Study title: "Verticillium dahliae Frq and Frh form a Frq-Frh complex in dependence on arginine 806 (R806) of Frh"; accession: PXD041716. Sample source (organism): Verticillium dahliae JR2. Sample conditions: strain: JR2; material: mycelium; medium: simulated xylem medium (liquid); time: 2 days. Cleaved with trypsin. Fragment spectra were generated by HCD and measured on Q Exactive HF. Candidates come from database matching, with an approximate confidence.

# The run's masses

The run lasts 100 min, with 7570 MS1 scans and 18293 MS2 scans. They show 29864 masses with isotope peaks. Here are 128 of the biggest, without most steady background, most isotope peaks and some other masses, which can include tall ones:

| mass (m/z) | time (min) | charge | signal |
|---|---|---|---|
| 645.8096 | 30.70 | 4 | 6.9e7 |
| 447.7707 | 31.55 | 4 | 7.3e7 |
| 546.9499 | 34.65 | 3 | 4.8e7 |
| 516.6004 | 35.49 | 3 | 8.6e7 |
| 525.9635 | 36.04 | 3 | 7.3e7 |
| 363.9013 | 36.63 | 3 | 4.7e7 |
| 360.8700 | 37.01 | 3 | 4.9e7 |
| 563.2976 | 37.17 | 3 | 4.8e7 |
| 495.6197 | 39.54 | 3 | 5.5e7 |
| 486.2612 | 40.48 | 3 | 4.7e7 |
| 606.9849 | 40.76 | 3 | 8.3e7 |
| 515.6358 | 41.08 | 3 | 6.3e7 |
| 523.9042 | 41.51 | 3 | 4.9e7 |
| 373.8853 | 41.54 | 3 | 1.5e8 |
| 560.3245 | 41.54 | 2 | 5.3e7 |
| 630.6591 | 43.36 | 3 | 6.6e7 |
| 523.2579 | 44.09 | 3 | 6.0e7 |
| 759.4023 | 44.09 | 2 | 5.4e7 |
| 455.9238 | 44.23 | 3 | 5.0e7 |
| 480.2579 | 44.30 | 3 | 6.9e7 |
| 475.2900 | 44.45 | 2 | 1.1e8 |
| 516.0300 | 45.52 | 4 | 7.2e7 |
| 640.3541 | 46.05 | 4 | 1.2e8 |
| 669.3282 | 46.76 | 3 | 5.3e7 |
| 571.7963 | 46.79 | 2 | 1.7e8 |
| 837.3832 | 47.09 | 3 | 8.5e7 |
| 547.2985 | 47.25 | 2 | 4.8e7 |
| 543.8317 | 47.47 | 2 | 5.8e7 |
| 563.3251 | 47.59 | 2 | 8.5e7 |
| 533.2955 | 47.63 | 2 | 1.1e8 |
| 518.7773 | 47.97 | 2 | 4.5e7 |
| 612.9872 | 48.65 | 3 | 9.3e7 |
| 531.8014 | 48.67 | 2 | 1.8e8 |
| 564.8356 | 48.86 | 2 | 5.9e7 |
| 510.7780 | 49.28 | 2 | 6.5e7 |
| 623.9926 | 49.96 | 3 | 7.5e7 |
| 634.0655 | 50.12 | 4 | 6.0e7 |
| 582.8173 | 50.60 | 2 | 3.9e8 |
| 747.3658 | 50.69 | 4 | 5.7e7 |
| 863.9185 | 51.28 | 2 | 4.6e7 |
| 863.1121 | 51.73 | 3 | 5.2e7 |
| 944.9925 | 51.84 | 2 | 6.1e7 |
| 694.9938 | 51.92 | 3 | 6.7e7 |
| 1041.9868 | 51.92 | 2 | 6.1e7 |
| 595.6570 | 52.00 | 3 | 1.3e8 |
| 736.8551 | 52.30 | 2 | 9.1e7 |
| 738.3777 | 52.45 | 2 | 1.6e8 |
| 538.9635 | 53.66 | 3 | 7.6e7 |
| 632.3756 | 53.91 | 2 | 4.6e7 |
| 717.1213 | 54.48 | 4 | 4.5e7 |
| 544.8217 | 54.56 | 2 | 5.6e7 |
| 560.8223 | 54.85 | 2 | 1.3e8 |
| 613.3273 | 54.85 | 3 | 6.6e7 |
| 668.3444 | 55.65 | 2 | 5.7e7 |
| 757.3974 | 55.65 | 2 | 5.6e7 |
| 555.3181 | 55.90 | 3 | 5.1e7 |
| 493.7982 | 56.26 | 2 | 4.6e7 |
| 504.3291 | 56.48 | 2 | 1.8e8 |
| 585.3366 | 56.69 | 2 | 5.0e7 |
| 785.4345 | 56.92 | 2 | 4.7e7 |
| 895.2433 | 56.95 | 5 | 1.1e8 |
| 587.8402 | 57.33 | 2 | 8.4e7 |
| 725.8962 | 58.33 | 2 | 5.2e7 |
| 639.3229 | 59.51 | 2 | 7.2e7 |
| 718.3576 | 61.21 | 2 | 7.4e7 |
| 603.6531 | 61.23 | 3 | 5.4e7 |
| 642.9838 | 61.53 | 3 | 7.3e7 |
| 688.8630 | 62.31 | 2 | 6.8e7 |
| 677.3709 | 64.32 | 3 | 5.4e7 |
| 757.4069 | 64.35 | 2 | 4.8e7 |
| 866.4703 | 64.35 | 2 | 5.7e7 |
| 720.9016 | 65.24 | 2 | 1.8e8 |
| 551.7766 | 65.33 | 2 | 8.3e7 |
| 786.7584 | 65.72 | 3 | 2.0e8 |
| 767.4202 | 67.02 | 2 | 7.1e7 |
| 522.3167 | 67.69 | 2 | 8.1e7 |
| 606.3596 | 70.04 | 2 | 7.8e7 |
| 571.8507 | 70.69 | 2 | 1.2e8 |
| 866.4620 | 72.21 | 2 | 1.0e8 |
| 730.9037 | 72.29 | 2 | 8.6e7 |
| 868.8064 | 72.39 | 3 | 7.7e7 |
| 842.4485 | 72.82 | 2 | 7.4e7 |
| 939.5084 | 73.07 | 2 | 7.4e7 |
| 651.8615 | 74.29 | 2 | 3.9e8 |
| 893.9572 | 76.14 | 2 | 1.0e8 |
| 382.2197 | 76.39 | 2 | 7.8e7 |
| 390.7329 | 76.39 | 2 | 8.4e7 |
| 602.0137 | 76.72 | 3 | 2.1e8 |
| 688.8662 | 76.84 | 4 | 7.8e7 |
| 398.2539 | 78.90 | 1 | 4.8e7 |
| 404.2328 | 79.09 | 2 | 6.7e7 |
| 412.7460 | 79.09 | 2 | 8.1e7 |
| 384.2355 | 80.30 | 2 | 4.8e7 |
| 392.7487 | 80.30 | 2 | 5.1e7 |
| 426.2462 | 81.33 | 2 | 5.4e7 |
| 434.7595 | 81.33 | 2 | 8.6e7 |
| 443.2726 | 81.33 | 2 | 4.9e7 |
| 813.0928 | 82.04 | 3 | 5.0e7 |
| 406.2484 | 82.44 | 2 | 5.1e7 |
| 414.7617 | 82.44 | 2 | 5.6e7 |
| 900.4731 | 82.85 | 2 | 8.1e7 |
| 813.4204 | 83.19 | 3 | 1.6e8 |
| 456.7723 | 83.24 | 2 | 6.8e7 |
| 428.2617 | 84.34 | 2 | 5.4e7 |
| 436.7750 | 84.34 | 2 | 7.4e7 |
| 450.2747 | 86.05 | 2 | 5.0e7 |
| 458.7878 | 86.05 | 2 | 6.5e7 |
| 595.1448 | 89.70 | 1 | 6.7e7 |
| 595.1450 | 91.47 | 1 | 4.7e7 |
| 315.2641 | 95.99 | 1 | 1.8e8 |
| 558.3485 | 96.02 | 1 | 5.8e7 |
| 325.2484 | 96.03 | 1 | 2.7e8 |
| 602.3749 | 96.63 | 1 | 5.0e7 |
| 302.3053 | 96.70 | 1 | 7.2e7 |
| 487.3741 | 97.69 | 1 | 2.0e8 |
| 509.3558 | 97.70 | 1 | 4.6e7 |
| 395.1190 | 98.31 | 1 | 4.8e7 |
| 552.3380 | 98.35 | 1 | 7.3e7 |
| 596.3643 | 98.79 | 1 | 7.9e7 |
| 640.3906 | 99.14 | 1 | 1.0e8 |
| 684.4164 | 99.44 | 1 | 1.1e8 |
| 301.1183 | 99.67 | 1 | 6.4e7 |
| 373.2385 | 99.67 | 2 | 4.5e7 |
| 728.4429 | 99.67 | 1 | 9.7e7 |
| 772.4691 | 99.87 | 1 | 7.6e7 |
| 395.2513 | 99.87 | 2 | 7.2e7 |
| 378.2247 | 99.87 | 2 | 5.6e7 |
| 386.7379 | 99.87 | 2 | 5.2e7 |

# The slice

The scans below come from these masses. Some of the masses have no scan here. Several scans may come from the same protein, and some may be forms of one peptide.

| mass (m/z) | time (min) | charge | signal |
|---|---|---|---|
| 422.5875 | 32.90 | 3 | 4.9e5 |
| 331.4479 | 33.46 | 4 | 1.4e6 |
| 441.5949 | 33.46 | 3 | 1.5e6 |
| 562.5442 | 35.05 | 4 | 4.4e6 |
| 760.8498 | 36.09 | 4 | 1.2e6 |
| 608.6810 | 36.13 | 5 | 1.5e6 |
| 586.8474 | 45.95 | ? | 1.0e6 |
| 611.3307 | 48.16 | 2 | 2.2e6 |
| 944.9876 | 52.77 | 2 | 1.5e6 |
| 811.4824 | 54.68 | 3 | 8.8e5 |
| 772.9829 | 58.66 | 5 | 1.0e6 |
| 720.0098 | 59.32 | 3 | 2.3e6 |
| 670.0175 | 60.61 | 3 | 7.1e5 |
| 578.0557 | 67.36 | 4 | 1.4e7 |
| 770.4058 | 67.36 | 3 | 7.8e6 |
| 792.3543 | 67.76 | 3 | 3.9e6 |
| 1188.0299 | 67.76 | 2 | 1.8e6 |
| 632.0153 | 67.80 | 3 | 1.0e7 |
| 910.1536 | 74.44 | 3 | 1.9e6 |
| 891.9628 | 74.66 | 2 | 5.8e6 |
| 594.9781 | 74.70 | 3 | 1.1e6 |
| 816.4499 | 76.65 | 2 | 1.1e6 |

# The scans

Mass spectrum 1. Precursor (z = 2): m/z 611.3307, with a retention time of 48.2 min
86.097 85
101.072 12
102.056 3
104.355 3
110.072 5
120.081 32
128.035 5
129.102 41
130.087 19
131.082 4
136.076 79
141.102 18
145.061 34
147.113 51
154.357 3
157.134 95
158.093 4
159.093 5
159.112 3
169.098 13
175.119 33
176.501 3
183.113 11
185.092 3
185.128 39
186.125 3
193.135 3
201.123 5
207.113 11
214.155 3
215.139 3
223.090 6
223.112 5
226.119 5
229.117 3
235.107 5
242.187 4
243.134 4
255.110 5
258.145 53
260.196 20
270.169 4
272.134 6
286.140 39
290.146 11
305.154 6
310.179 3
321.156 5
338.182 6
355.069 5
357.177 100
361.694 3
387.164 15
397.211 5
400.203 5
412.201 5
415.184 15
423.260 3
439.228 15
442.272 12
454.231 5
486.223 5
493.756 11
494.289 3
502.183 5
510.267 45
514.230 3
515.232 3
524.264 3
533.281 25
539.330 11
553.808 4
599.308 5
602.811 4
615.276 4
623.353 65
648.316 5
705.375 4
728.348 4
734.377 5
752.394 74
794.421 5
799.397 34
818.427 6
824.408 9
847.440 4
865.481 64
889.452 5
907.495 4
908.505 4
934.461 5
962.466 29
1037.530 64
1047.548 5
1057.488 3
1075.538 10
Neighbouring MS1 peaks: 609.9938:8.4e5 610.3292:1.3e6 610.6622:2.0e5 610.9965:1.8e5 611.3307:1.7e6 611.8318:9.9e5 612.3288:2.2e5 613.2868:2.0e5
Labelled peaks: 147.113 -> y1 +K; 260.196 -> y2 +L; 423.260 -> y3 +Y; 494.289 -> y4 +A; 553.808 -> y9^2; 272.134 -> b2 +DR; 387.164 -> b3 +N[+0.9840]; 502.183 -> b4 +D; 615.276 -> b5 +L; 728.348 -> b6 +I; 799.397 -> b7 +A; 400.203 -> b7^2; 962.466 -> b8 +Y; 1075.538 -> b9 +L; 129.102 -> y1-H2O; 130.087 -> y1-NH3; 242.187 -> y2-H2O; 255.110 -> b2-NH3; 934.461 -> a8; 1047.548 -> a9; 602.811 -> precursor-NH3^2; 86.097 -> L/I immonium; 136.076 -> Y immonium
Likeliest peptide: DRN[+0.9840]DLIAYLK
Estimated confidence: confident
Source protein: Cytochrome c (BJF96_g4246, A0A2J8FGF0)

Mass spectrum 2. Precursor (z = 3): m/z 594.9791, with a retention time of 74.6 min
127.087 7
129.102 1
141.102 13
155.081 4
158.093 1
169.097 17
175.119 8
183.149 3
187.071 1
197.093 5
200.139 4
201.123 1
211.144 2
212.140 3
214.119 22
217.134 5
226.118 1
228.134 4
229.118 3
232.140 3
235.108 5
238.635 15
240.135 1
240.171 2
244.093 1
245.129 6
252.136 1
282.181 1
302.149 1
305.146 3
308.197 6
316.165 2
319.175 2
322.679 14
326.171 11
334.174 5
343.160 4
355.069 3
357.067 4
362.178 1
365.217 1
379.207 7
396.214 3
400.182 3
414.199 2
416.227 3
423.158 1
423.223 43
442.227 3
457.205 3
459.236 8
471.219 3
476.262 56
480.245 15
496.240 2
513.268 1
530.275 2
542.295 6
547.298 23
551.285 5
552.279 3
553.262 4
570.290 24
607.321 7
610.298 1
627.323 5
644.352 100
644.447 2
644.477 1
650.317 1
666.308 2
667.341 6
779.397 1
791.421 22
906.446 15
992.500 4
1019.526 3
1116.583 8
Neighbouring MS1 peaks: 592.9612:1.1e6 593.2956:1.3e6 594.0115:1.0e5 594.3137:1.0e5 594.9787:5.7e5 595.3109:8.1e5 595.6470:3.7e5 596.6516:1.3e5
Labelled peaks: 175.119 -> y1 +R; 232.140 -> y2 +G; 379.207 -> y3 +F; 476.262 -> y4 +P; 238.635 -> y4^2; 547.298 -> y5 +A; 644.352 -> y6 +P; 322.679 -> y6^2; 791.421 -> y7 +F; 396.214 -> y7^2; 906.446 -> y8 +D; 1019.526 -> y9 +L; 1116.583 -> y10 +P; 607.321 -> y11^2 +P; 214.119 -> b2 +VN; 442.227 -> b4 +ID; 513.268 -> b5 +A; 570.290 -> b6 +G; 667.341 -> b7 +P; 992.500 -> b10 +PLD; 158.093 -> y1-NH3; 362.178 -> y3-NH3; 459.236 -> y4-NH3; 530.275 -> y5-NH3; 627.323 -> y6-NH3; 197.093 -> b2-NH3; 496.240 -> b5-NH3; 552.279 -> b6-H2O; 553.262 -> b6-NH3; 650.317 -> b7-NH3; 542.295 -> a6; 127.087 -> int. GP-CO; 141.102 -> int. PA-CO; 155.081 -> int. GP; 169.097 -> int. PA; 183.149 -> int. PL-CO; 187.071 -> int. DA; 200.139 -> int. NI-CO; 201.123 -> int. ID-CO; 211.144 -> int. PL; 217.134 -> int. FP-CO; 226.118 -> int. AGP; 228.134 -> int. NI; 229.118 -> int. ID; 244.093 -> int. DAG; 245.129 -> int. FP; 252.136 -> int. GPP; 302.149 -> int. PFG; 308.197 -> int. PPL; 316.165 -> int. FPA; 326.171 -> int. PLD; 343.160 -> int. NID; 365.217 -> int. GPPL; 414.199 -> int. NIDA; 423.223 -> int. PPLD
Likeliest peptide: VNIDAGPPLDFPAPFGR
Estimated confidence: confident
Source protein: ATP citrate synthase (VDGE_06973, A0A444SB98)

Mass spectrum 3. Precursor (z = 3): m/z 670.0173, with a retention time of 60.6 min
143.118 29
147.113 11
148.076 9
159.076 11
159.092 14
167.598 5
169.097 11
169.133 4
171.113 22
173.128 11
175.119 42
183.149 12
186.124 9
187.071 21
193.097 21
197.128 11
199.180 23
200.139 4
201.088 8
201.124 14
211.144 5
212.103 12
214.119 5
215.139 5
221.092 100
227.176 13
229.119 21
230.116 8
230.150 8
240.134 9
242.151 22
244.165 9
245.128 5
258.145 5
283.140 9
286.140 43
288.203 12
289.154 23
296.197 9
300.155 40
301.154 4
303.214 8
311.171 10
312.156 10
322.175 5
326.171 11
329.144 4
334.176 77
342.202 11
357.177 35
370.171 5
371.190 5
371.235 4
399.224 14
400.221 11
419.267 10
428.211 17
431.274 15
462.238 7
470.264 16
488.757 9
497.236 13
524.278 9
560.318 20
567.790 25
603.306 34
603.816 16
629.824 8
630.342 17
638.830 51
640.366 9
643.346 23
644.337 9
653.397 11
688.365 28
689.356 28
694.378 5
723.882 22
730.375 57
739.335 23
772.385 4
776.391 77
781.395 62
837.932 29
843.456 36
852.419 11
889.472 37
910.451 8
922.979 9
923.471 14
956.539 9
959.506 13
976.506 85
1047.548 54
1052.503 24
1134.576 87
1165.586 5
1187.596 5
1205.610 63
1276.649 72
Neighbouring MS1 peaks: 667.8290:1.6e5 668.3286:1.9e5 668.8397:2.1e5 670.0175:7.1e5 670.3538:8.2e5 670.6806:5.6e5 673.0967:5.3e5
Labelled peaks: 175.119 -> y1 +R; 288.203 -> y2 +I; 643.346 -> y5 +PEE; 322.175 -> y5^2; 730.375 -> y6 +S; 843.456 -> y7 +I; 956.539 -> y8 +I; 739.335 -> b8; 370.171 -> b8^2; 852.419 -> b9 +I; 923.471 -> b10 +A; 462.238 -> b10^2; 1052.503 -> b11 +E; 1165.586 -> b12 +I; 400.221 -> y3-NH3; 357.177 -> y6-NH3^2; 470.264 -> y8-NH3^2
Likeliest peptide: GHTGASIDIAEIISPEEIR
Estimated confidence: confident
Source protein: Phospholipid/glycerol acyltransferase domain-containing protein (BJF96_g2860, A0AA44WLV9)

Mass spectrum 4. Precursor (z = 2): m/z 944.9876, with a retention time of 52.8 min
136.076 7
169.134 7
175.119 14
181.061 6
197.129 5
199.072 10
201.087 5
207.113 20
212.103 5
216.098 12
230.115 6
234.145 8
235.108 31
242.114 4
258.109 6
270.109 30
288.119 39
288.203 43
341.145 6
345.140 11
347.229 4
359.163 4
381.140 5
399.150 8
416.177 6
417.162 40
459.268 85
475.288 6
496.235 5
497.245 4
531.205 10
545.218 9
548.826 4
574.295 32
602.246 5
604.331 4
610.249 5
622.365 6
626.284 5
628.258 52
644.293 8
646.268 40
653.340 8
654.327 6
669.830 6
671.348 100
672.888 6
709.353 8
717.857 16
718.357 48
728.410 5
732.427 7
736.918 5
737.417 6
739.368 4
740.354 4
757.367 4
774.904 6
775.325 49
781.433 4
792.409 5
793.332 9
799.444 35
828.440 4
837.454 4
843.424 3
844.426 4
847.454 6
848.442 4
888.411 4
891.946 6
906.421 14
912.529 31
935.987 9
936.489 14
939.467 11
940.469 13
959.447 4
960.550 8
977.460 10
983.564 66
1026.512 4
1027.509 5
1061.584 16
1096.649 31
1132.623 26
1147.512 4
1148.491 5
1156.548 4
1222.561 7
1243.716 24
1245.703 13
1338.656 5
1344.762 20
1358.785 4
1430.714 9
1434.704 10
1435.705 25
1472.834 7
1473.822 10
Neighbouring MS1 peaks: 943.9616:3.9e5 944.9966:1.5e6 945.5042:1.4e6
Labelled peaks: 234.145 -> y2 +SK; 347.229 -> y3 +L; 475.288 -> y5 +GA; 604.331 -> y6 +E; 732.427 -> y7 +K; 847.454 -> y8 +D; 960.550 -> y9 +I; 1061.584 -> y10 +T; 1132.623 -> y11 +A; 1245.703 -> y12 +L; 1358.785 -> y13 +L; 1473.822 -> y14 +D; 737.417 -> y14^2; 837.454 -> y16^2 +EA; 216.098 -> b2 +TN; 345.140 -> b3 +E; 416.177 -> b4 +A; 531.205 -> b5 +D; 644.293 -> b6 +L; 757.367 -> b7 +L; 828.440 -> b16^2; 728.410 -> y14-H2O^2; 199.072 -> b2-NH3; 399.150 -> b4-NH3; 626.284 -> b6-H2O; 739.368 -> b7-H2O; 740.354 -> b7-NH3; 935.987 -> precursor-H2O^2; 936.489 -> precursor-NH3^2
Likeliest peptide: TNEADLLATIDKEGALSK
Estimated confidence: fairly confident
Source protein: ATP synthase subunit alpha (BJF96_g10129, A0A2J8E1K6)

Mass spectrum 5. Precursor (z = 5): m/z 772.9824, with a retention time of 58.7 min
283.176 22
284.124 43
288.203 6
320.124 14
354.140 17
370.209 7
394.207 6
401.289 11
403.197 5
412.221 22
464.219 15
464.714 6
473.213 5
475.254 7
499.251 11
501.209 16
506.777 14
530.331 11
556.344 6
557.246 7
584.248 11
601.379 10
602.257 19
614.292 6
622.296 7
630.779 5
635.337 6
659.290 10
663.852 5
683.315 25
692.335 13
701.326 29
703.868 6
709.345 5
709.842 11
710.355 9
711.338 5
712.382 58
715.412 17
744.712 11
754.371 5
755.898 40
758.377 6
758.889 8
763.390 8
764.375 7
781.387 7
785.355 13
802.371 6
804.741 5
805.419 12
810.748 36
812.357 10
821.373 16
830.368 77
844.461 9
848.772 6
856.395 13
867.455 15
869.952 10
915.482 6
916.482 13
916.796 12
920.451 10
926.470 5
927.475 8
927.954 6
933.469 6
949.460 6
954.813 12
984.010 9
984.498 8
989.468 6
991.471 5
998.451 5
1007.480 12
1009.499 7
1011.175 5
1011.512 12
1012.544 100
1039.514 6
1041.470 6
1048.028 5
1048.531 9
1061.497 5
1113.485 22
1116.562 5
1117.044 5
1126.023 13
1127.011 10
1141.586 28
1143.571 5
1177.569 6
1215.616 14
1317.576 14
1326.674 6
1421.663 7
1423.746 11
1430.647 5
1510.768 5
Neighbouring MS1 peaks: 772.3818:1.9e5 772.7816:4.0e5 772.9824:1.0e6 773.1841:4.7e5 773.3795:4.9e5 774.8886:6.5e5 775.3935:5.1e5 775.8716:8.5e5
Labelled peaks: 288.203 -> y2 +LR; 401.289 -> y3 +I; 530.331 -> y4 +E; 715.412 -> y6 +NA; 844.461 -> y7 +E; 915.482 -> y8 +A; 1012.544 -> y9 +P; 506.777 -> y9^2; 1141.586 -> y10 +E; 635.337 -> y11^2 +K; 663.852 -> y12^2 +G; 1423.746 -> y13 +P; 712.382 -> y13^2; 475.254 -> y13^3; 1510.768 -> y14 +S; 755.898 -> y14^2; 805.419 -> y15^2 +V; 869.952 -> y16^2 +E; 927.475 -> y17^2 +D; 984.010 -> y18^2 +L; 1048.028 -> y19^2 +Q; 1116.562 -> y20^2 +H; 744.712 -> y20^3; 1215.616 -> y22^2 +PT; 810.748 -> y22^3; 867.455 -> y24^3 +GL; 916.482 -> y25^3 +F; 954.813 -> y26^3 +D; 354.140 -> b3 +TDH; 501.209 -> b4 +F; 602.257 -> b5 +T; 701.326 -> b6 +V; 830.368 -> b7 +E; 464.219 -> b8^2 +P; 998.451 -> b9 +A; 1113.485 -> b10 +D; 557.246 -> b10^2; 630.779 -> b11^2 +F; 1317.576 -> b12 +G; 659.290 -> b12^2; 1430.647 -> b13 +L; 1061.497 -> b19^2; 1126.023 -> b20^2 +E; 703.868 -> y13-NH3^2; 1039.514 -> y19-NH3^2; 584.248 -> b5-H2O; 683.315 -> b6-H2O; 812.357 -> b7-H2O; 473.213 -> a4; 802.371 -> a7; 283.176 -> int. PGK; 284.124 -> int. PAD; 320.124 -> int. DFG; 370.209 -> int. SPGK; 412.221 -> int. PGKE; 692.335 -> int. PTHQLD; 1048.531 -> y19^2 13C
Likeliest peptide: TDHFTVEPADFGLPTHQLDEVSPGKEPAENAEILR picked at isotope +1
Estimated confidence: confident
Source protein: Anthranilate phosphoribosyltransferase (VDGE_07820, A0A444RMV9)

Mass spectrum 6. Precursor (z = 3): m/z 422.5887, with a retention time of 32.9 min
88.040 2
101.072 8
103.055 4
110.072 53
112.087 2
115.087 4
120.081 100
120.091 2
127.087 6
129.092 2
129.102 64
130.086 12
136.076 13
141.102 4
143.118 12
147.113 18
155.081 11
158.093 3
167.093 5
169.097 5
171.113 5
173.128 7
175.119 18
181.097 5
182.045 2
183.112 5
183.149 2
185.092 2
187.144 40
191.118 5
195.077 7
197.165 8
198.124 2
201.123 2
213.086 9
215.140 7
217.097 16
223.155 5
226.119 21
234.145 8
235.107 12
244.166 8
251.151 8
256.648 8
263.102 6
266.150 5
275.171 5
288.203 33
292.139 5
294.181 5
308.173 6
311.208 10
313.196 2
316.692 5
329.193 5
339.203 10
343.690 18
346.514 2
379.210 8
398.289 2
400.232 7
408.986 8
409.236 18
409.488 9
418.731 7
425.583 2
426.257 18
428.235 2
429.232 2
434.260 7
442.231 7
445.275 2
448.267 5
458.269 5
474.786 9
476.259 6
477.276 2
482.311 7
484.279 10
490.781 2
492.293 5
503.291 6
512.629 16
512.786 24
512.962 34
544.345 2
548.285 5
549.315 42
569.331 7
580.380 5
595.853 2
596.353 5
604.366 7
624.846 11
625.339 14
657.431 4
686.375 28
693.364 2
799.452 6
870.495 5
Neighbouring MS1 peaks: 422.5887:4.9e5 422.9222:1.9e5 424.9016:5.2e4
Labelled peaks: 175.119 -> y1 +R; 379.210 -> y3 +FG; 492.293 -> y4 +L; 549.315 -> y5 +G; 686.375 -> y6 +H; 343.690 -> y6^2; 799.452 -> y7 +L; 400.232 -> y7^2; 870.495 -> y8 +A; 484.279 -> y9^2 +P; 512.786 -> y10^2 +G; 569.331 -> y11^2 +I; 580.380 -> b6; 158.093 -> y1-NH3; 141.102 -> b3-H2O^2; 226.119 -> int. GPA; 308.173 -> int. LHG; 339.203 -> int. IGPA; 476.259 -> int. PALHG; 110.072 -> H immonium; 112.087 -> R-NH3 immonium; 120.081 -> F immonium
Likeliest peptide: KIGPALHGLFGR
Estimated confidence: confident
Source protein: Cytochrome c (BJF96_g4246, A0A2J8FGF0)

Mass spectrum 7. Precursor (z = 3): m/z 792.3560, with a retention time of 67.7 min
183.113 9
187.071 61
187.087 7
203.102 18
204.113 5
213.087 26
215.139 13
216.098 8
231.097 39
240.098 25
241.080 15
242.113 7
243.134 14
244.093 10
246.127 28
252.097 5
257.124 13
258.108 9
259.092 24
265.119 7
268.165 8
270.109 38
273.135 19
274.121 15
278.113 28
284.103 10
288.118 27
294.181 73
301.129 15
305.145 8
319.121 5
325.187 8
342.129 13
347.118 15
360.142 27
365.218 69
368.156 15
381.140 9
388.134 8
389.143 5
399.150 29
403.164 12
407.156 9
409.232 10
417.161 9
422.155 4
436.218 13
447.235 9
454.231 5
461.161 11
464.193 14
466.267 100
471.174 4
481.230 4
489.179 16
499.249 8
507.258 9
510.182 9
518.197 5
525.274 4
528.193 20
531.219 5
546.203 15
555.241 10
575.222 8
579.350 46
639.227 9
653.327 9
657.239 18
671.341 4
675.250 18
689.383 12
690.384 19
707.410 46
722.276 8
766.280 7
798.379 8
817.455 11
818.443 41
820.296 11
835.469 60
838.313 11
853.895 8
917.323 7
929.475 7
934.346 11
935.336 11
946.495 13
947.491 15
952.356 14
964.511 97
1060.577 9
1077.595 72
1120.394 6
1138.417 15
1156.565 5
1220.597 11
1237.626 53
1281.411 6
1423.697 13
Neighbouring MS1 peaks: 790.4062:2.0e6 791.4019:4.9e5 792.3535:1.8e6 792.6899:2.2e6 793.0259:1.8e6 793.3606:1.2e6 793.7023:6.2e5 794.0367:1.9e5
Labelled peaks: 294.181 -> y2 +FK; 365.218 -> y3 +A; 183.113 -> y3^2; 466.267 -> y4 +T; 579.350 -> y5 +L; 707.410 -> y6 +Q; 835.469 -> y7 +Q; 964.511 -> y8 +E; 1077.595 -> y9 +L; 1237.626 -> y10 +C[+57.0215]; 1423.697 -> y11 +W; 187.071 -> b2 +GE; 288.118 -> b3 +T; 417.161 -> b4 +E; 546.203 -> b5 +E; 675.250 -> b6 +E; 838.313 -> b7 +Y; 952.356 -> b8 +N; 690.384 -> y6-NH3; 817.455 -> y7-H2O; 818.443 -> y7-NH3; 409.232 -> y7-H2O^2; 946.495 -> y8-H2O; 947.491 -> y8-NH3; 1060.577 -> y9-NH3; 1220.597 -> y10-NH3; 270.109 -> b3-H2O; 399.150 -> b4-H2O; 528.193 -> b5-H2O; 657.239 -> b6-H2O; 820.296 -> b7-H2O; 934.346 -> b8-H2O; 935.336 -> b8-NH3; 203.102 -> int. ET-CO; 213.087 -> int. ET-H2O; 215.139 -> int. LT; 231.097 -> int. ET; 240.098 -> int. EQ-H2O; 241.080 -> int. EE-H2O; 243.134 -> int. LE; 246.127 -> int. C[+57.0215]L-CO; 257.124 -> int. QQ; 258.108 -> int. EQ; 259.092 -> int. EE; 273.135 -> int. NW-CO; 274.121 -> int. C[+57.0215]L; 278.113 -> int. YN; 301.129 -> int. NW; 319.121 -> int. WC[+57.0215]-CO; 342.129 -> int. ETE-H2O; 347.118 -> int. WC[+57.0215]; 360.142 -> int. ETE; 388.134 -> int. EEE; 389.143 -> int. EYN-H2O; 403.164 -> int. C[+57.0215]LE; 407.156 -> int. EYN; 422.155 -> int. EEY; 461.161 -> int. NWC[+57.0215]; 464.193 -> int. YNW; 499.249 -> int. LEQQ
Likeliest peptide: GETEEEYNWC[+57.0215]LEQQLTAFK
Estimated confidence: confident
Source protein: Adenosylhomocysteinase (BJF96_g5168, A0A2J8F7L7)

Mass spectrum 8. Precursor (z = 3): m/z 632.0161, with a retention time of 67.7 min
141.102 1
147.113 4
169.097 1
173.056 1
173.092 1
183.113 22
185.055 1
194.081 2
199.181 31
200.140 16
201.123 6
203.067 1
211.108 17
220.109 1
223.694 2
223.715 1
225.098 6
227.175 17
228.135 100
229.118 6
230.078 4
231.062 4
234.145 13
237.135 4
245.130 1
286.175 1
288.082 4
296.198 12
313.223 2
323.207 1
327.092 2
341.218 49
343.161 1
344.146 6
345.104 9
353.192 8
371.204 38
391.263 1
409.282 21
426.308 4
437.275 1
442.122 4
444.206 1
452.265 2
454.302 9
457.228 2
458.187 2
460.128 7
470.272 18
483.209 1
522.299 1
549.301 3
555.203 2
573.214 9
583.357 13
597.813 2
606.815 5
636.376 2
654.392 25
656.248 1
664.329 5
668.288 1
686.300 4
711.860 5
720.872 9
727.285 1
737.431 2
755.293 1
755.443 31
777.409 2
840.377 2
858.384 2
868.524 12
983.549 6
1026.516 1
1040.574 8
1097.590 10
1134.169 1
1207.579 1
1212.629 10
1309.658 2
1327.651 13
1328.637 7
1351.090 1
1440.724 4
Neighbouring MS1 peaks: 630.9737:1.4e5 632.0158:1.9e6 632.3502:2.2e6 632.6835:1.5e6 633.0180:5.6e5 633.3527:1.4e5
Labelled peaks: 147.113 -> y1 +K; 234.145 -> y2 +S; 371.204 -> y3 +H; 470.272 -> y4 +V; 583.357 -> y5 +L; 654.392 -> y6 +A; 755.443 -> y7 +T; 868.524 -> y8 +L; 983.549 -> y9 +D; 1040.574 -> y10 +G; 1097.590 -> y11 +G; 549.301 -> y11^2; 1212.629 -> y12 +D; 606.815 -> y12^2; 1327.651 -> y13 +D; 664.329 -> y13^2; 1440.724 -> y14 +L; 720.872 -> y14^2; 777.409 -> y15^2 +I; 228.135 -> b2 +LN; 341.218 -> b3 +L; 454.302 -> b4 +I; 1026.516 -> b10; 353.192 -> y3-H2O; 452.265 -> y4-H2O; 737.431 -> y7-H2O; 597.813 -> y12-H2O^2; 711.860 -> y14-H2O^2; 211.108 -> b2-NH3; 323.207 -> b3-H2O; 437.275 -> b4-NH3; 200.140 -> a2; 313.223 -> a3; 426.308 -> a4; 173.056 -> int. DG; 173.092 -> int. TA; 199.181 -> int. LI-CO; 201.123 -> int. LD-CO; 203.067 -> int. DD-CO; 225.098 -> int. HS; 227.175 -> int. LI; 229.118 -> int. LD; 230.078 -> int. DGG; 231.062 -> int. DD; 237.135 -> int. VH; 286.175 -> int. LTA; 288.082 -> int. DDG; 343.161 -> int. GGDL; 344.146 -> int. LDD; 345.104 -> int. DDGG; 457.228 -> int. ILDD
Likeliest peptide: LNLILDDGGDLTALVHSK
Estimated confidence: confident
Source protein: Adenosylhomocysteinase (BJF96_g5168, A0A2J8F7L7)

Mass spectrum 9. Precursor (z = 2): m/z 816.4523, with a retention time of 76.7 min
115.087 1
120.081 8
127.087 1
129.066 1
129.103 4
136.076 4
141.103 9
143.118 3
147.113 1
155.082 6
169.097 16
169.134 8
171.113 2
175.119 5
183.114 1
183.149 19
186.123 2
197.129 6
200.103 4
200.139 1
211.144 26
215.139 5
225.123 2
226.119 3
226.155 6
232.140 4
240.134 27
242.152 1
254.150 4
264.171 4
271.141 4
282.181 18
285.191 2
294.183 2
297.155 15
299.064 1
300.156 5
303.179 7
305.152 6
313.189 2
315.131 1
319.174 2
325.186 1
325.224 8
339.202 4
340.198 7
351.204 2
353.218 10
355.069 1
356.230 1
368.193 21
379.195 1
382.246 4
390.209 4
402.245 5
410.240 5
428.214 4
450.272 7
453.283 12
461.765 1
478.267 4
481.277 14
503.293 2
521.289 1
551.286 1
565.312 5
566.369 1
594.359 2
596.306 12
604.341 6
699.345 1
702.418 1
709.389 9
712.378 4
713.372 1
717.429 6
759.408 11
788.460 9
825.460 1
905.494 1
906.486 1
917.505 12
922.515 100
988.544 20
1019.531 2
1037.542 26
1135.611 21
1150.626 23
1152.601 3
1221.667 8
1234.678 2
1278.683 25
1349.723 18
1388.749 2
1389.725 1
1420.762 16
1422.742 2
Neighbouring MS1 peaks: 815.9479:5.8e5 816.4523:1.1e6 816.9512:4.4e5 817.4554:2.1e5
Labelled peaks: 175.119 -> y1 +R; 319.174 -> y3 +GS; 390.209 -> y4 +A; 503.293 -> y5 +I; 604.341 -> y6 +T; 717.429 -> y7 +L; 788.460 -> y8 +A; 917.505 -> y9 +E; 988.544 -> y10 +A; 1135.611 -> y11 +F; 1234.678 -> y12 +V; 1388.749 -> y14 +GP; 300.156 -> b3 +ELG; 225.123 -> b2-H2O; 379.195 -> b4-H2O; 478.267 -> b5-H2O; 215.139 -> a2; 120.081 -> F immonium
Likeliest peptide: ELGPVFAEALTIAGSR picked at isotope +1
Estimated confidence: confident
Source protein: Anthranilate phosphoribosyltransferase (VDGE_07820, A0A444RMV9)

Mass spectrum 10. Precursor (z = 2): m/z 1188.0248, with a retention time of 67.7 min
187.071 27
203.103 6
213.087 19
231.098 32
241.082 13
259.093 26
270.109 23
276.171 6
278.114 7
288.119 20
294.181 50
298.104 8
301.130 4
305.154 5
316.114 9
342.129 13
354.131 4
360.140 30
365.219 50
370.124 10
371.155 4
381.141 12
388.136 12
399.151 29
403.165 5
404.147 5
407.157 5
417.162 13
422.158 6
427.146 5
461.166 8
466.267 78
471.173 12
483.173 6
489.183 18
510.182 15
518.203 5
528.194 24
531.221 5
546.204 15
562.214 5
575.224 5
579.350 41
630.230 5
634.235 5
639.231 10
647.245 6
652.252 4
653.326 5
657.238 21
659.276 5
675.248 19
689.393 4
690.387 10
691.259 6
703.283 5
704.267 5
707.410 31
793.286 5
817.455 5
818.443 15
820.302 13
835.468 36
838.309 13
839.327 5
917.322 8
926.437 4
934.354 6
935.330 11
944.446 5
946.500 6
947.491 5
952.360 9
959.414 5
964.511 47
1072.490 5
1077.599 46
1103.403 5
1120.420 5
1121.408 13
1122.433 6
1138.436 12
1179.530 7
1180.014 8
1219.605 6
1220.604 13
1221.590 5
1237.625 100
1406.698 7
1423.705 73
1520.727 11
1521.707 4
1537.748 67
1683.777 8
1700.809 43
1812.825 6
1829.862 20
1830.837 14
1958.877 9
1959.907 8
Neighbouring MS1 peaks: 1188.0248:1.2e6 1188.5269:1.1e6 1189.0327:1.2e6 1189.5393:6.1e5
The same neutral mass as scan 7, in a different charge state and at about the same time. The peaks in common include that scan's y4, y5, y6, y7, y8, y9, y10 and y11.
Labelled peaks: 294.181 -> y2 +FK; 365.219 -> y3 +A; 466.267 -> y4 +T; 579.350 -> y5 +L; 707.410 -> y6 +Q; 835.468 -> y7 +Q; 964.511 -> y8 +E; 1077.599 -> y9 +L; 1237.625 -> y10 +C[+57.0215]; 1423.705 -> y11 +W; 1537.748 -> y12 +N; 1700.809 -> y13 +Y; 1829.862 -> y14 +E; 187.071 -> b2 +GE; 288.119 -> b3 +T; 417.162 -> b4 +E; 546.204 -> b5 +E; 675.248 -> b6 +E; 838.309 -> b7 +Y; 952.360 -> b8 +N; 1138.436 -> b9 +W; 276.171 -> y2-H2O; 689.393 -> y6-H2O; 690.387 -> y6-NH3; 817.455 -> y7-H2O; 818.443 -> y7-NH3; 946.500 -> y8-H2O; 947.491 -> y8-NH3; 1219.605 -> y10-H2O; 1220.604 -> y10-NH3; 1520.727 -> y12-NH3; 1683.777 -> y13-NH3; 1812.825 -> y14-NH3; 270.109 -> b3-H2O; 399.151 -> b4-H2O; 528.194 -> b5-H2O; 657.238 -> b6-H2O; 820.302 -> b7-H2O; 935.330 -> b8-NH3; 1120.420 -> b9-H2O; 1121.408 -> b9-NH3; 203.103 -> int. ET-CO; 213.087 -> int. ET-H2O; 231.098 -> int. ET; 241.082 -> int. EE-H2O; 259.093 -> int. EE; 278.114 -> int. YN; 301.130 -> int. NW; 342.129 -> int. ETE-H2O; 360.140 -> int. ETE; 370.124 -> int. EEE-H2O; 388.136 -> int. EEE; 403.165 -> int. C[+57.0215]LE; 404.147 -> int. EEY-H2O; 407.157 -> int. EYN; 422.158 -> int. EEY; 489.183 -> int. ETEE; 531.221 -> int. C[+57.0215]LEQ
Likeliest peptide: GETEEEYNWC[+57.0215]LEQQLTAFK
Estimated confidence: confident
Source protein: Adenosylhomocysteinase (BJF96_g5168, A0A2J8F7L7)

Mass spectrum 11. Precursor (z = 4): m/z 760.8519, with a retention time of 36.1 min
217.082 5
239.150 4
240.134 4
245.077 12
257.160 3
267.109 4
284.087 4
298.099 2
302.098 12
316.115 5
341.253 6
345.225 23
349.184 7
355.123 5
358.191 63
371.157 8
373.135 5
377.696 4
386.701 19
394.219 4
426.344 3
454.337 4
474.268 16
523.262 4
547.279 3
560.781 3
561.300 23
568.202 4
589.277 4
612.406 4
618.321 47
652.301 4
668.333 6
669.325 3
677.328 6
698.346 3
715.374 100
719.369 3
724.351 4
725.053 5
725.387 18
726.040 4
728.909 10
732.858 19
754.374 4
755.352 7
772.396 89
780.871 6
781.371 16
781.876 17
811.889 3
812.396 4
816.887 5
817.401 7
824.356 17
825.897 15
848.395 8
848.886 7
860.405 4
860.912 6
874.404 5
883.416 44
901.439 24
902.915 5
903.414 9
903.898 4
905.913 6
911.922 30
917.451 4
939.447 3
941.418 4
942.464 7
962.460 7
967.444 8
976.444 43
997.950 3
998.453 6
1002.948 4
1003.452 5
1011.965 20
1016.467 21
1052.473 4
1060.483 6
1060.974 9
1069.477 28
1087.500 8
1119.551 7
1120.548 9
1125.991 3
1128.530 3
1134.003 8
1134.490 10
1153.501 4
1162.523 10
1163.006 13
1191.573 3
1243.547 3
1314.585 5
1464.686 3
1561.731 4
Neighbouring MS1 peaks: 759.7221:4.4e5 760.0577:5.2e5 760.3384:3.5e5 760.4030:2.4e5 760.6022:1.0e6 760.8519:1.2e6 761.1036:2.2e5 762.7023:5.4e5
Labelled peaks: 345.225 -> y3 +GLR; 474.268 -> y4 +E; 561.300 -> y5 +S; 618.321 -> y6 +G; 715.374 -> y7 +P; 358.191 -> y7^2; 772.396 -> y8 +G; 386.701 -> y8^2; 901.439 -> y9 +E; 1016.467 -> y10 +D; 1087.500 -> y11 +A; 257.160 -> b2 +KQ; 394.219 -> b3 +H; 523.262 -> b4 +E; 652.301 -> b5 +E; 824.356 -> b7 +GD; 547.279 -> b9^2 +IR; 668.333 -> b11^2 +LE; 732.858 -> b12^2 +E; 825.897 -> b13^2 +W; 883.416 -> b14^2 +D; 589.277 -> b14^3; 911.922 -> b15^2 +G; 976.444 -> b16^2 +E; 1011.965 -> b17^2 +A; 1069.477 -> b18^2 +D; 1134.003 -> b19^2 +E; 698.346 -> y7-NH3; 349.184 -> y7-H2O^2; 377.696 -> y8-H2O^2; 998.453 -> y10-H2O; 1314.585 -> y24-NH3^2; 239.150 -> b2-H2O; 240.134 -> b2-NH3; 724.351 -> b12-NH3^2; 816.887 -> b13-H2O^2; 874.404 -> b14-H2O^2; 902.915 -> b15-H2O^2; 903.414 -> b15-NH3^2; 967.444 -> b16-H2O^2; 1002.948 -> b17-H2O^2; 1003.452 -> b17-NH3^2; 1060.974 -> b18-NH3^2; 1153.501 -> b20-H2O^2; 217.082 -> int. SE; 245.077 -> int. DE; 267.109 -> int. HE; 284.087 -> int. EGD-H2O; 302.098 -> int. EGD; 316.115 -> int. EEG; 371.157 -> int. PGSE; 373.135 -> int. DGEA
Likeliest peptide: KQHEEGDIRLEEWDGEADEGPGSEGLR picked at isotope +2
Estimated confidence: confident
Source protein: NADH-ubiquinone oxidoreductase 29.9 kDa subunit (BJF96_g116, A0A2J8DSF0)

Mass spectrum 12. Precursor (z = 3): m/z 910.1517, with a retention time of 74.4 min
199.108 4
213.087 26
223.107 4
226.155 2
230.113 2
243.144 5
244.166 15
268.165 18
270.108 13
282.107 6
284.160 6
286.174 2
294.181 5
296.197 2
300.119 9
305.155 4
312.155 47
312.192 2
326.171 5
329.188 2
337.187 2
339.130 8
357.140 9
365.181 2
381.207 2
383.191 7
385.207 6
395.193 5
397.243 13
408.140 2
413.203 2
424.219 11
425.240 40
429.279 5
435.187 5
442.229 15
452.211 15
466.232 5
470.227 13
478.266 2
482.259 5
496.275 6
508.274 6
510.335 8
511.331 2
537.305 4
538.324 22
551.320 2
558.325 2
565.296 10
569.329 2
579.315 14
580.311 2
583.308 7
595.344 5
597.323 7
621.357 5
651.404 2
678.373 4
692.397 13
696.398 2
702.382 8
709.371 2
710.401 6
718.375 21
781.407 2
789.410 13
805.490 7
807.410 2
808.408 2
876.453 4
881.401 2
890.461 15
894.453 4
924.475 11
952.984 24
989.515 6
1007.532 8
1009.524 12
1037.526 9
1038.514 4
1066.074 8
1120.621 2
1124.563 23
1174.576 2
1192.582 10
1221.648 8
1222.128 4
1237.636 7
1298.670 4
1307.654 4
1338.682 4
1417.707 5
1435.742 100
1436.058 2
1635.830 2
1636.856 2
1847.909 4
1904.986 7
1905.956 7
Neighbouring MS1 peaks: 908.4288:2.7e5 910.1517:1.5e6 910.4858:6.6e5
Labelled peaks: no ion series assigned
Likeliest peptide: none found

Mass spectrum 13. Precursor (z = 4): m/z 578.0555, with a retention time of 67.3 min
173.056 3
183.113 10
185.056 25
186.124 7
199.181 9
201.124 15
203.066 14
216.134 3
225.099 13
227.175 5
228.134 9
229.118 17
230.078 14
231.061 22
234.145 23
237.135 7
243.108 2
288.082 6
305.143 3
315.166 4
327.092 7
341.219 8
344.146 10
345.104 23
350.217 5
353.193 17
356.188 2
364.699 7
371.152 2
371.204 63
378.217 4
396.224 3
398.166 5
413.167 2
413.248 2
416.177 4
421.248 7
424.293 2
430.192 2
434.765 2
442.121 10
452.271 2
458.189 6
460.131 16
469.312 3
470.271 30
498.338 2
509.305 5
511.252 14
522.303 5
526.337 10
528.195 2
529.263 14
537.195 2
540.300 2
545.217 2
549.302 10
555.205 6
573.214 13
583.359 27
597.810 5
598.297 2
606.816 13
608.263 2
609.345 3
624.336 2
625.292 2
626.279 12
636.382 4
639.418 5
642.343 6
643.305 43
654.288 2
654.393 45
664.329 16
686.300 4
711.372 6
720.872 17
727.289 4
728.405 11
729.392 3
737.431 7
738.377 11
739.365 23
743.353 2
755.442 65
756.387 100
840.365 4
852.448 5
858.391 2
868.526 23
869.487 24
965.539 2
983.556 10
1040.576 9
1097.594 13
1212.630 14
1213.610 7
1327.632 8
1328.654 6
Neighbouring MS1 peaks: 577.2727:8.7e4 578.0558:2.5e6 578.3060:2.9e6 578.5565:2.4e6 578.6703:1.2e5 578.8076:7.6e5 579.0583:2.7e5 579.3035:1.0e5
Relative to scan 8, the neutral mass is about 415.17 Da heavier. Recurring here: that scan's y6, y7, y8, y9, y10, y13, y13^2 and y14^2. Shifted by that mass: scan 8's b2 to 643.305 (b6 here), b3 to 756.387 (b7 here), b4 to 869.487 (b8 here).
Labelled peaks: 234.145 -> y2 +SK; 371.204 -> y3 +H; 470.271 -> y4 +V; 583.359 -> y5 +L; 654.393 -> y6 +A; 755.442 -> y7 +T; 378.217 -> y7^2; 868.526 -> y8 +L; 434.765 -> y8^2; 983.556 -> y9 +D; 1040.576 -> y10 +G; 1327.632 -> y13 +DDG; 664.329 -> y13^2; 720.872 -> y14^2 +L; 231.061 -> b2 +DD; 288.082 -> b3 +G; 416.177 -> b4 +K; 529.263 -> b5 +L; 643.305 -> b6 +N; 756.387 -> b7 +L; 869.487 -> b8 +I; 1097.594 -> b10 +LD; 549.302 -> b10^2; 1212.630 -> b11 +D; 606.816 -> b11^2; 216.134 -> y2-H2O; 353.193 -> y3-H2O; 636.382 -> y6-H2O; 737.431 -> y7-H2O; 398.166 -> b4-H2O; 511.252 -> b5-H2O; 625.292 -> b6-H2O; 626.279 -> b6-NH3; 738.377 -> b7-H2O; 739.365 -> b7-NH3; 852.448 -> b8-NH3; 965.539 -> b9-NH3; 540.300 -> b10-H2O^2; 597.810 -> b11-H2O^2; 598.297 -> b11-NH3^2; 203.066 -> a2; 173.056 -> int. DG; 186.124 -> int. GK; 199.181 -> int. LI-CO; 201.124 -> int. LD-CO; 225.099 -> int. HS; 227.175 -> int. LI; 228.134 -> int. LN; 229.118 -> int. LD; 230.078 -> int. DGG; 237.135 -> int. VH; 341.219 -> int. LNL; 344.146 -> int. LDD; 345.104 -> int. DDGG; 350.217 -> int. LVH; 413.248 -> int. GKLN; 469.312 -> int. KLNL
Likeliest peptide: DDGKLNLILDDGGDLTALVHSK
Estimated confidence: confident
Source protein: Adenosylhomocysteinase (BJF96_g5168, A0A2J8F7L7)

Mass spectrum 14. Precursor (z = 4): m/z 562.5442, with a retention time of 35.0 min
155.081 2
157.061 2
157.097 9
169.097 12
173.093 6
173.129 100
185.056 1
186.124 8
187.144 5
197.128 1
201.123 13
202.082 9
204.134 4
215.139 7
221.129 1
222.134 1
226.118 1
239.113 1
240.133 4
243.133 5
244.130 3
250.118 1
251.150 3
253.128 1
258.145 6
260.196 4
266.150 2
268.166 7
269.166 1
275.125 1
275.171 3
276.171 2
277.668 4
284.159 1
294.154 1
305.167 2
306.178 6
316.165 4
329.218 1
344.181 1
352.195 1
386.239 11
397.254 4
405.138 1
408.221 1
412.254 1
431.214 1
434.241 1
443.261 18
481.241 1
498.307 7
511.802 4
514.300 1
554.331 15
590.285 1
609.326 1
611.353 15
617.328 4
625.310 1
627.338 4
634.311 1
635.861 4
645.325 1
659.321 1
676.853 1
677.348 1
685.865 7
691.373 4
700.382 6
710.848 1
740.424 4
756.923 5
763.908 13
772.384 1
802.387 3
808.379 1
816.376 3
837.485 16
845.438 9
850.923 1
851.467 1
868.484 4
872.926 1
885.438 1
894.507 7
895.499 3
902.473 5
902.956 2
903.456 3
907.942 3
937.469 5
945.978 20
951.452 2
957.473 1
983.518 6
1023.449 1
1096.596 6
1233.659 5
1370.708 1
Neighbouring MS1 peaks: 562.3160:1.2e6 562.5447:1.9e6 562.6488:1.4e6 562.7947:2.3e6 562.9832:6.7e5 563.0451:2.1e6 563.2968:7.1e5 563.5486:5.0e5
Labelled peaks: 260.196 -> y2 +IK; 397.254 -> y3 +H; 498.307 -> y4 +T; 627.338 -> y5 +E; 740.424 -> y6 +L; 868.484 -> y7 +Q; 983.518 -> y8 +D; 1096.596 -> y9 +L; 1233.659 -> y10 +H; 617.328 -> y10^2; 1370.708 -> y11 +H; 685.865 -> y11^2; 763.908 -> y13^2 +GV; 845.438 -> y14^2 +Y; 902.473 -> y15^2 +N; 945.978 -> y16^2 +S; 201.123 -> b2 +SI; 258.145 -> b3 +G; 609.326 -> y5-H2O; 305.167 -> y5-H2O^2; 851.467 -> y7-NH3; 676.853 -> y11-H2O^2; 677.348 -> y11-NH3^2; 937.469 -> y16-NH3^2; 240.133 -> b3-H2O; 802.387 -> b15-NH3^2; 173.129 -> a2; 157.097 -> int. GV; 202.082 -> int. SN; 215.139 -> int. LE-CO; 226.118 -> int. GVS-H2O; 239.113 -> int. TH; 243.133 -> int. LE; 244.130 -> int. GVS; 251.150 -> int. HL; 275.125 -> int. HH; 294.154 -> int. GVH; 344.181 -> int. LET; 352.195 -> int. THI; 431.214 -> int. GVHH; 481.241 -> int. LETH
Likeliest peptide: SIGVSNYGVHHLDQLETHIK
Estimated confidence: confident
Source protein: NADP-dependent oxidoreductase domain-containing protein (BJF96_g7386, A0AA45AJE7)

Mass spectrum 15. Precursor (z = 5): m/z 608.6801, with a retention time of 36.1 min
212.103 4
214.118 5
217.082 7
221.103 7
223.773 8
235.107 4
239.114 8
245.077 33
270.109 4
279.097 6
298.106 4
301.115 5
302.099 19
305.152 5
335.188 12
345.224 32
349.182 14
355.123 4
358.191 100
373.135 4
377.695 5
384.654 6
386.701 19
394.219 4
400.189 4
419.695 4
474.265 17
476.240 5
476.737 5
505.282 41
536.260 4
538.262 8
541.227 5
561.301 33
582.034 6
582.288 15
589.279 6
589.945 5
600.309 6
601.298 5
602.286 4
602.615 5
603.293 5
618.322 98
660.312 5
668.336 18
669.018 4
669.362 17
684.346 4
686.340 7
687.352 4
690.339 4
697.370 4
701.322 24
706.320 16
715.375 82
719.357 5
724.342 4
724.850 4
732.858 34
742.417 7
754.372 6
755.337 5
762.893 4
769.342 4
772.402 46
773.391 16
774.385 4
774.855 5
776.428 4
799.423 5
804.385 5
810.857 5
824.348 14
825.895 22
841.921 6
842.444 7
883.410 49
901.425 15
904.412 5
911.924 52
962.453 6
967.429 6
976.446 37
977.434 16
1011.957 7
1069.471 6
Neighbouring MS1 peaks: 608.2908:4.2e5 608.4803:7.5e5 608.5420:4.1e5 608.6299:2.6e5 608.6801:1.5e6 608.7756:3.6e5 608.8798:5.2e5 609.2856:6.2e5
Labelled peaks: 345.224 -> y3 +GLR; 474.265 -> y4 +E; 561.301 -> y5 +S; 618.322 -> y6 +G; 715.375 -> y7 +P; 358.191 -> y7^2; 772.402 -> y8 +G; 386.701 -> y8^2; 901.425 -> y9 +E; 701.322 -> y19^3; 394.219 -> b3 +KQH; 824.348 -> b7; 668.336 -> b11^2; 732.858 -> b12^2 +E; 825.895 -> b13^2 +W; 883.410 -> b14^2 +D; 589.279 -> b14^3; 911.924 -> b15^2 +G; 976.446 -> b16^2 +E; 1011.957 -> b17^2 +A; 1069.471 -> b18^2 +D; 600.309 -> y6-H2O; 601.298 -> y6-NH3; 697.370 -> y7-H2O; 349.182 -> y7-H2O^2; 754.372 -> y8-H2O; 377.695 -> y8-H2O^2; 538.262 -> b9-H2O^2; 724.342 -> b12-NH3^2; 967.429 -> b16-H2O^2; 212.103 -> int. GPG; 217.082 -> int. SE; 245.077 -> int. DE; 302.099 -> int. EGD; 373.135 -> int. DGEA; 724.850 -> b12-NH3^2 13C
Likeliest peptide: KQHEEGDIRLEEWDGEADEGPGSEGLR picked at isotope +1
Estimated confidence: confident
Source protein: NADH-ubiquinone oxidoreductase 29.9 kDa subunit (BJF96_g116, A0A2J8DSF0)

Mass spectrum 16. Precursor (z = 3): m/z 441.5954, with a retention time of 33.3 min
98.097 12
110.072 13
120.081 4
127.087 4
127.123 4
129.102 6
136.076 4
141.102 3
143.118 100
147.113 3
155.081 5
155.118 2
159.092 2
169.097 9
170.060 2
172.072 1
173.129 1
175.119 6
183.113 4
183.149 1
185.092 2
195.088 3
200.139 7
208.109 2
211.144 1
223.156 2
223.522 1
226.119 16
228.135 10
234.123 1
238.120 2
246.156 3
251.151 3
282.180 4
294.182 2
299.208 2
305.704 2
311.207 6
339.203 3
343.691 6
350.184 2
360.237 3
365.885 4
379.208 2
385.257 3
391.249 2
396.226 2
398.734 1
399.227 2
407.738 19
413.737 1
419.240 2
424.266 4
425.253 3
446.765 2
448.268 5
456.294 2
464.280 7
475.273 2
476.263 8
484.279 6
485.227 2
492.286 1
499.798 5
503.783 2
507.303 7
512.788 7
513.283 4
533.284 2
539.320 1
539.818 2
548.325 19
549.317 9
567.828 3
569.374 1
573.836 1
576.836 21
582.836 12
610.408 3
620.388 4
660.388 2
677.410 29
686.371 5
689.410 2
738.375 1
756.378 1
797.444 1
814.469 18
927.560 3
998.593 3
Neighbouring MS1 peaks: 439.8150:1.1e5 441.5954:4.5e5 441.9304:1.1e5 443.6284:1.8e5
Labelled peaks: 147.113 -> y1 +K; 360.237 -> y3 +GR; 507.303 -> y4 +F; 620.388 -> y5 +L; 677.410 -> y6 +G; 814.469 -> y7 +H; 407.738 -> y7^2; 927.560 -> y8 +L; 464.280 -> y8^2; 998.593 -> y9 +A; 499.798 -> y9^2; 548.325 -> y10^2 +P; 365.885 -> y10^3; 576.836 -> y11^2 +G; 228.135 -> b2 +[+57.0215]-IG; 396.226 -> b4 +PA; 129.102 -> y1-H2O; 660.388 -> y6-NH3; 797.444 -> y7-NH3; 399.227 -> y7-NH3^2; 539.818 -> y10-NH3^2; 143.118 -> a1; 200.139 -> a2; 127.087 -> int. GP-CO; 141.102 -> int. PA-CO; 155.081 -> int. GP; 169.097 -> int. PA; 195.088 -> int. HG; 223.156 -> int. LH-CO; 226.119 -> int. GPA; 251.151 -> int. LH; 282.180 -> int. PAL; 339.203 -> int. GPAL; 379.208 -> int. ALHG; 419.240 -> int. PALH; 476.263 -> int. PALHG; 110.072 -> H immonium; 120.081 -> F immonium
Likeliest peptide: [+57.0215]-IGPALHGLFGRK
Estimated confidence: fairly confident
Source protein: Cytochrome c (BJF96_g4246, A0A2J8FGF0)

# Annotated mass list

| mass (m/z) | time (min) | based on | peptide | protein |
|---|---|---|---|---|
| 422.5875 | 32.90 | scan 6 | KIGPALHGLFGR | Cytochrome c (A0A2J8FGF0) |
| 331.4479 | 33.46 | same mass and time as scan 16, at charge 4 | [+57.0215]-IGPALHGLFGRK | Cytochrome c (A0A2J8FGF0) |
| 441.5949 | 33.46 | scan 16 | [+57.0215]-IGPALHGLFGRK | Cytochrome c (A0A2J8FGF0) |
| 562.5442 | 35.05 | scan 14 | SIGVSNYGVHHLDQLETHIK | NADP-dependent oxidoreductase domain-containing protein (A0AA45AJE7) |
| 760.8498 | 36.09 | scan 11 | KQHEEGDIRLEEWDGEADEGPGSEGLR picked at isotope +2 | NADH-ubiquinone oxidoreductase 29.9 kDa subunit (A0A2J8DSF0) |
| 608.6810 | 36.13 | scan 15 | KQHEEGDIRLEEWDGEADEGPGSEGLR picked at isotope +1 | NADH-ubiquinone oxidoreductase 29.9 kDa subunit (A0A2J8DSF0) |
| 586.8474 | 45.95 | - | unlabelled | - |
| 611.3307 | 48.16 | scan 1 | DRN[+0.9840]DLIAYLK | Cytochrome c (A0A2J8FGF0) |
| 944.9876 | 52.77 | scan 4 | TNEADLLATIDKEGALSK | ATP synthase subunit alpha (A0A2J8E1K6) |
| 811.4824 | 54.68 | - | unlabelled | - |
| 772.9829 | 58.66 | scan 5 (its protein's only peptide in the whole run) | TDHFTVEPADFGLPTHQLDEVSPGKEPAENAEILR picked at isotope +1 | Anthranilate phosphoribosyltransferase (A0A444RMV9) (rests on one peptide) |
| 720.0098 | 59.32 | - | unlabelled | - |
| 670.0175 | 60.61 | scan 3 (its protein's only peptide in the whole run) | GHTGASIDIAEIISPEEIR | Phospholipid/glycerol acyltransferase domain-containing protein (A0AA44WLV9) (rests on one peptide) |
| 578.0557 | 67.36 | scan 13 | DDGKLNLILDDGGDLTALVHSK | Adenosylhomocysteinase (A0A2J8F7L7) |
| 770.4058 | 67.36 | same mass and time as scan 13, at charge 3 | DDGKLNLILDDGGDLTALVHSK | Adenosylhomocysteinase (A0A2J8F7L7) |
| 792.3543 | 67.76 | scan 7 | GETEEEYNWC[+57.0215]LEQQLTAFK | Adenosylhomocysteinase (A0A2J8F7L7) |
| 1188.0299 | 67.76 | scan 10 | GETEEEYNWC[+57.0215]LEQQLTAFK | Adenosylhomocysteinase (A0A2J8F7L7) |
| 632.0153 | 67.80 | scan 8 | LNLILDDGGDLTALVHSK | Adenosylhomocysteinase (A0A2J8F7L7) |
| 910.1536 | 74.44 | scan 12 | unlabelled | - |
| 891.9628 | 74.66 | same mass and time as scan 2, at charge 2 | VNIDAGPPLDFPAPFGR | ATP citrate synthase (A0A444SB98) |
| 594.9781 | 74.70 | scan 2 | VNIDAGPPLDFPAPFGR | ATP citrate synthase (A0A444SB98) |
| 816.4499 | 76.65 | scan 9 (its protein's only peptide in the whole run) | ELGPVFAEALTIAGSR picked at isotope +1 | Anthranilate phosphoribosyltransferase (A0A444RMV9) (rests on one peptide) |

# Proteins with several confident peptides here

- Scans 1, 6 and 16: 3 peptides of Cytochrome c (BJF96_g4246, A0A2J8FGF0). These scans cover residues 30-42 and 93-102 of its 106 residues.
- Scans 5 and 9: 2 peptides of Anthranilate phosphoribosyltransferase (VDGE_07820, A0A444RMV9). These scans cover residues 284-299 and 334-368 of its 456 residues.
- Scans 7, 8, 10 and 13: 3 peptides of Adenosylhomocysteinase (BJF96_g5168, A0A2J8F7L7). These scans cover residues 105-145 of its 449 residues.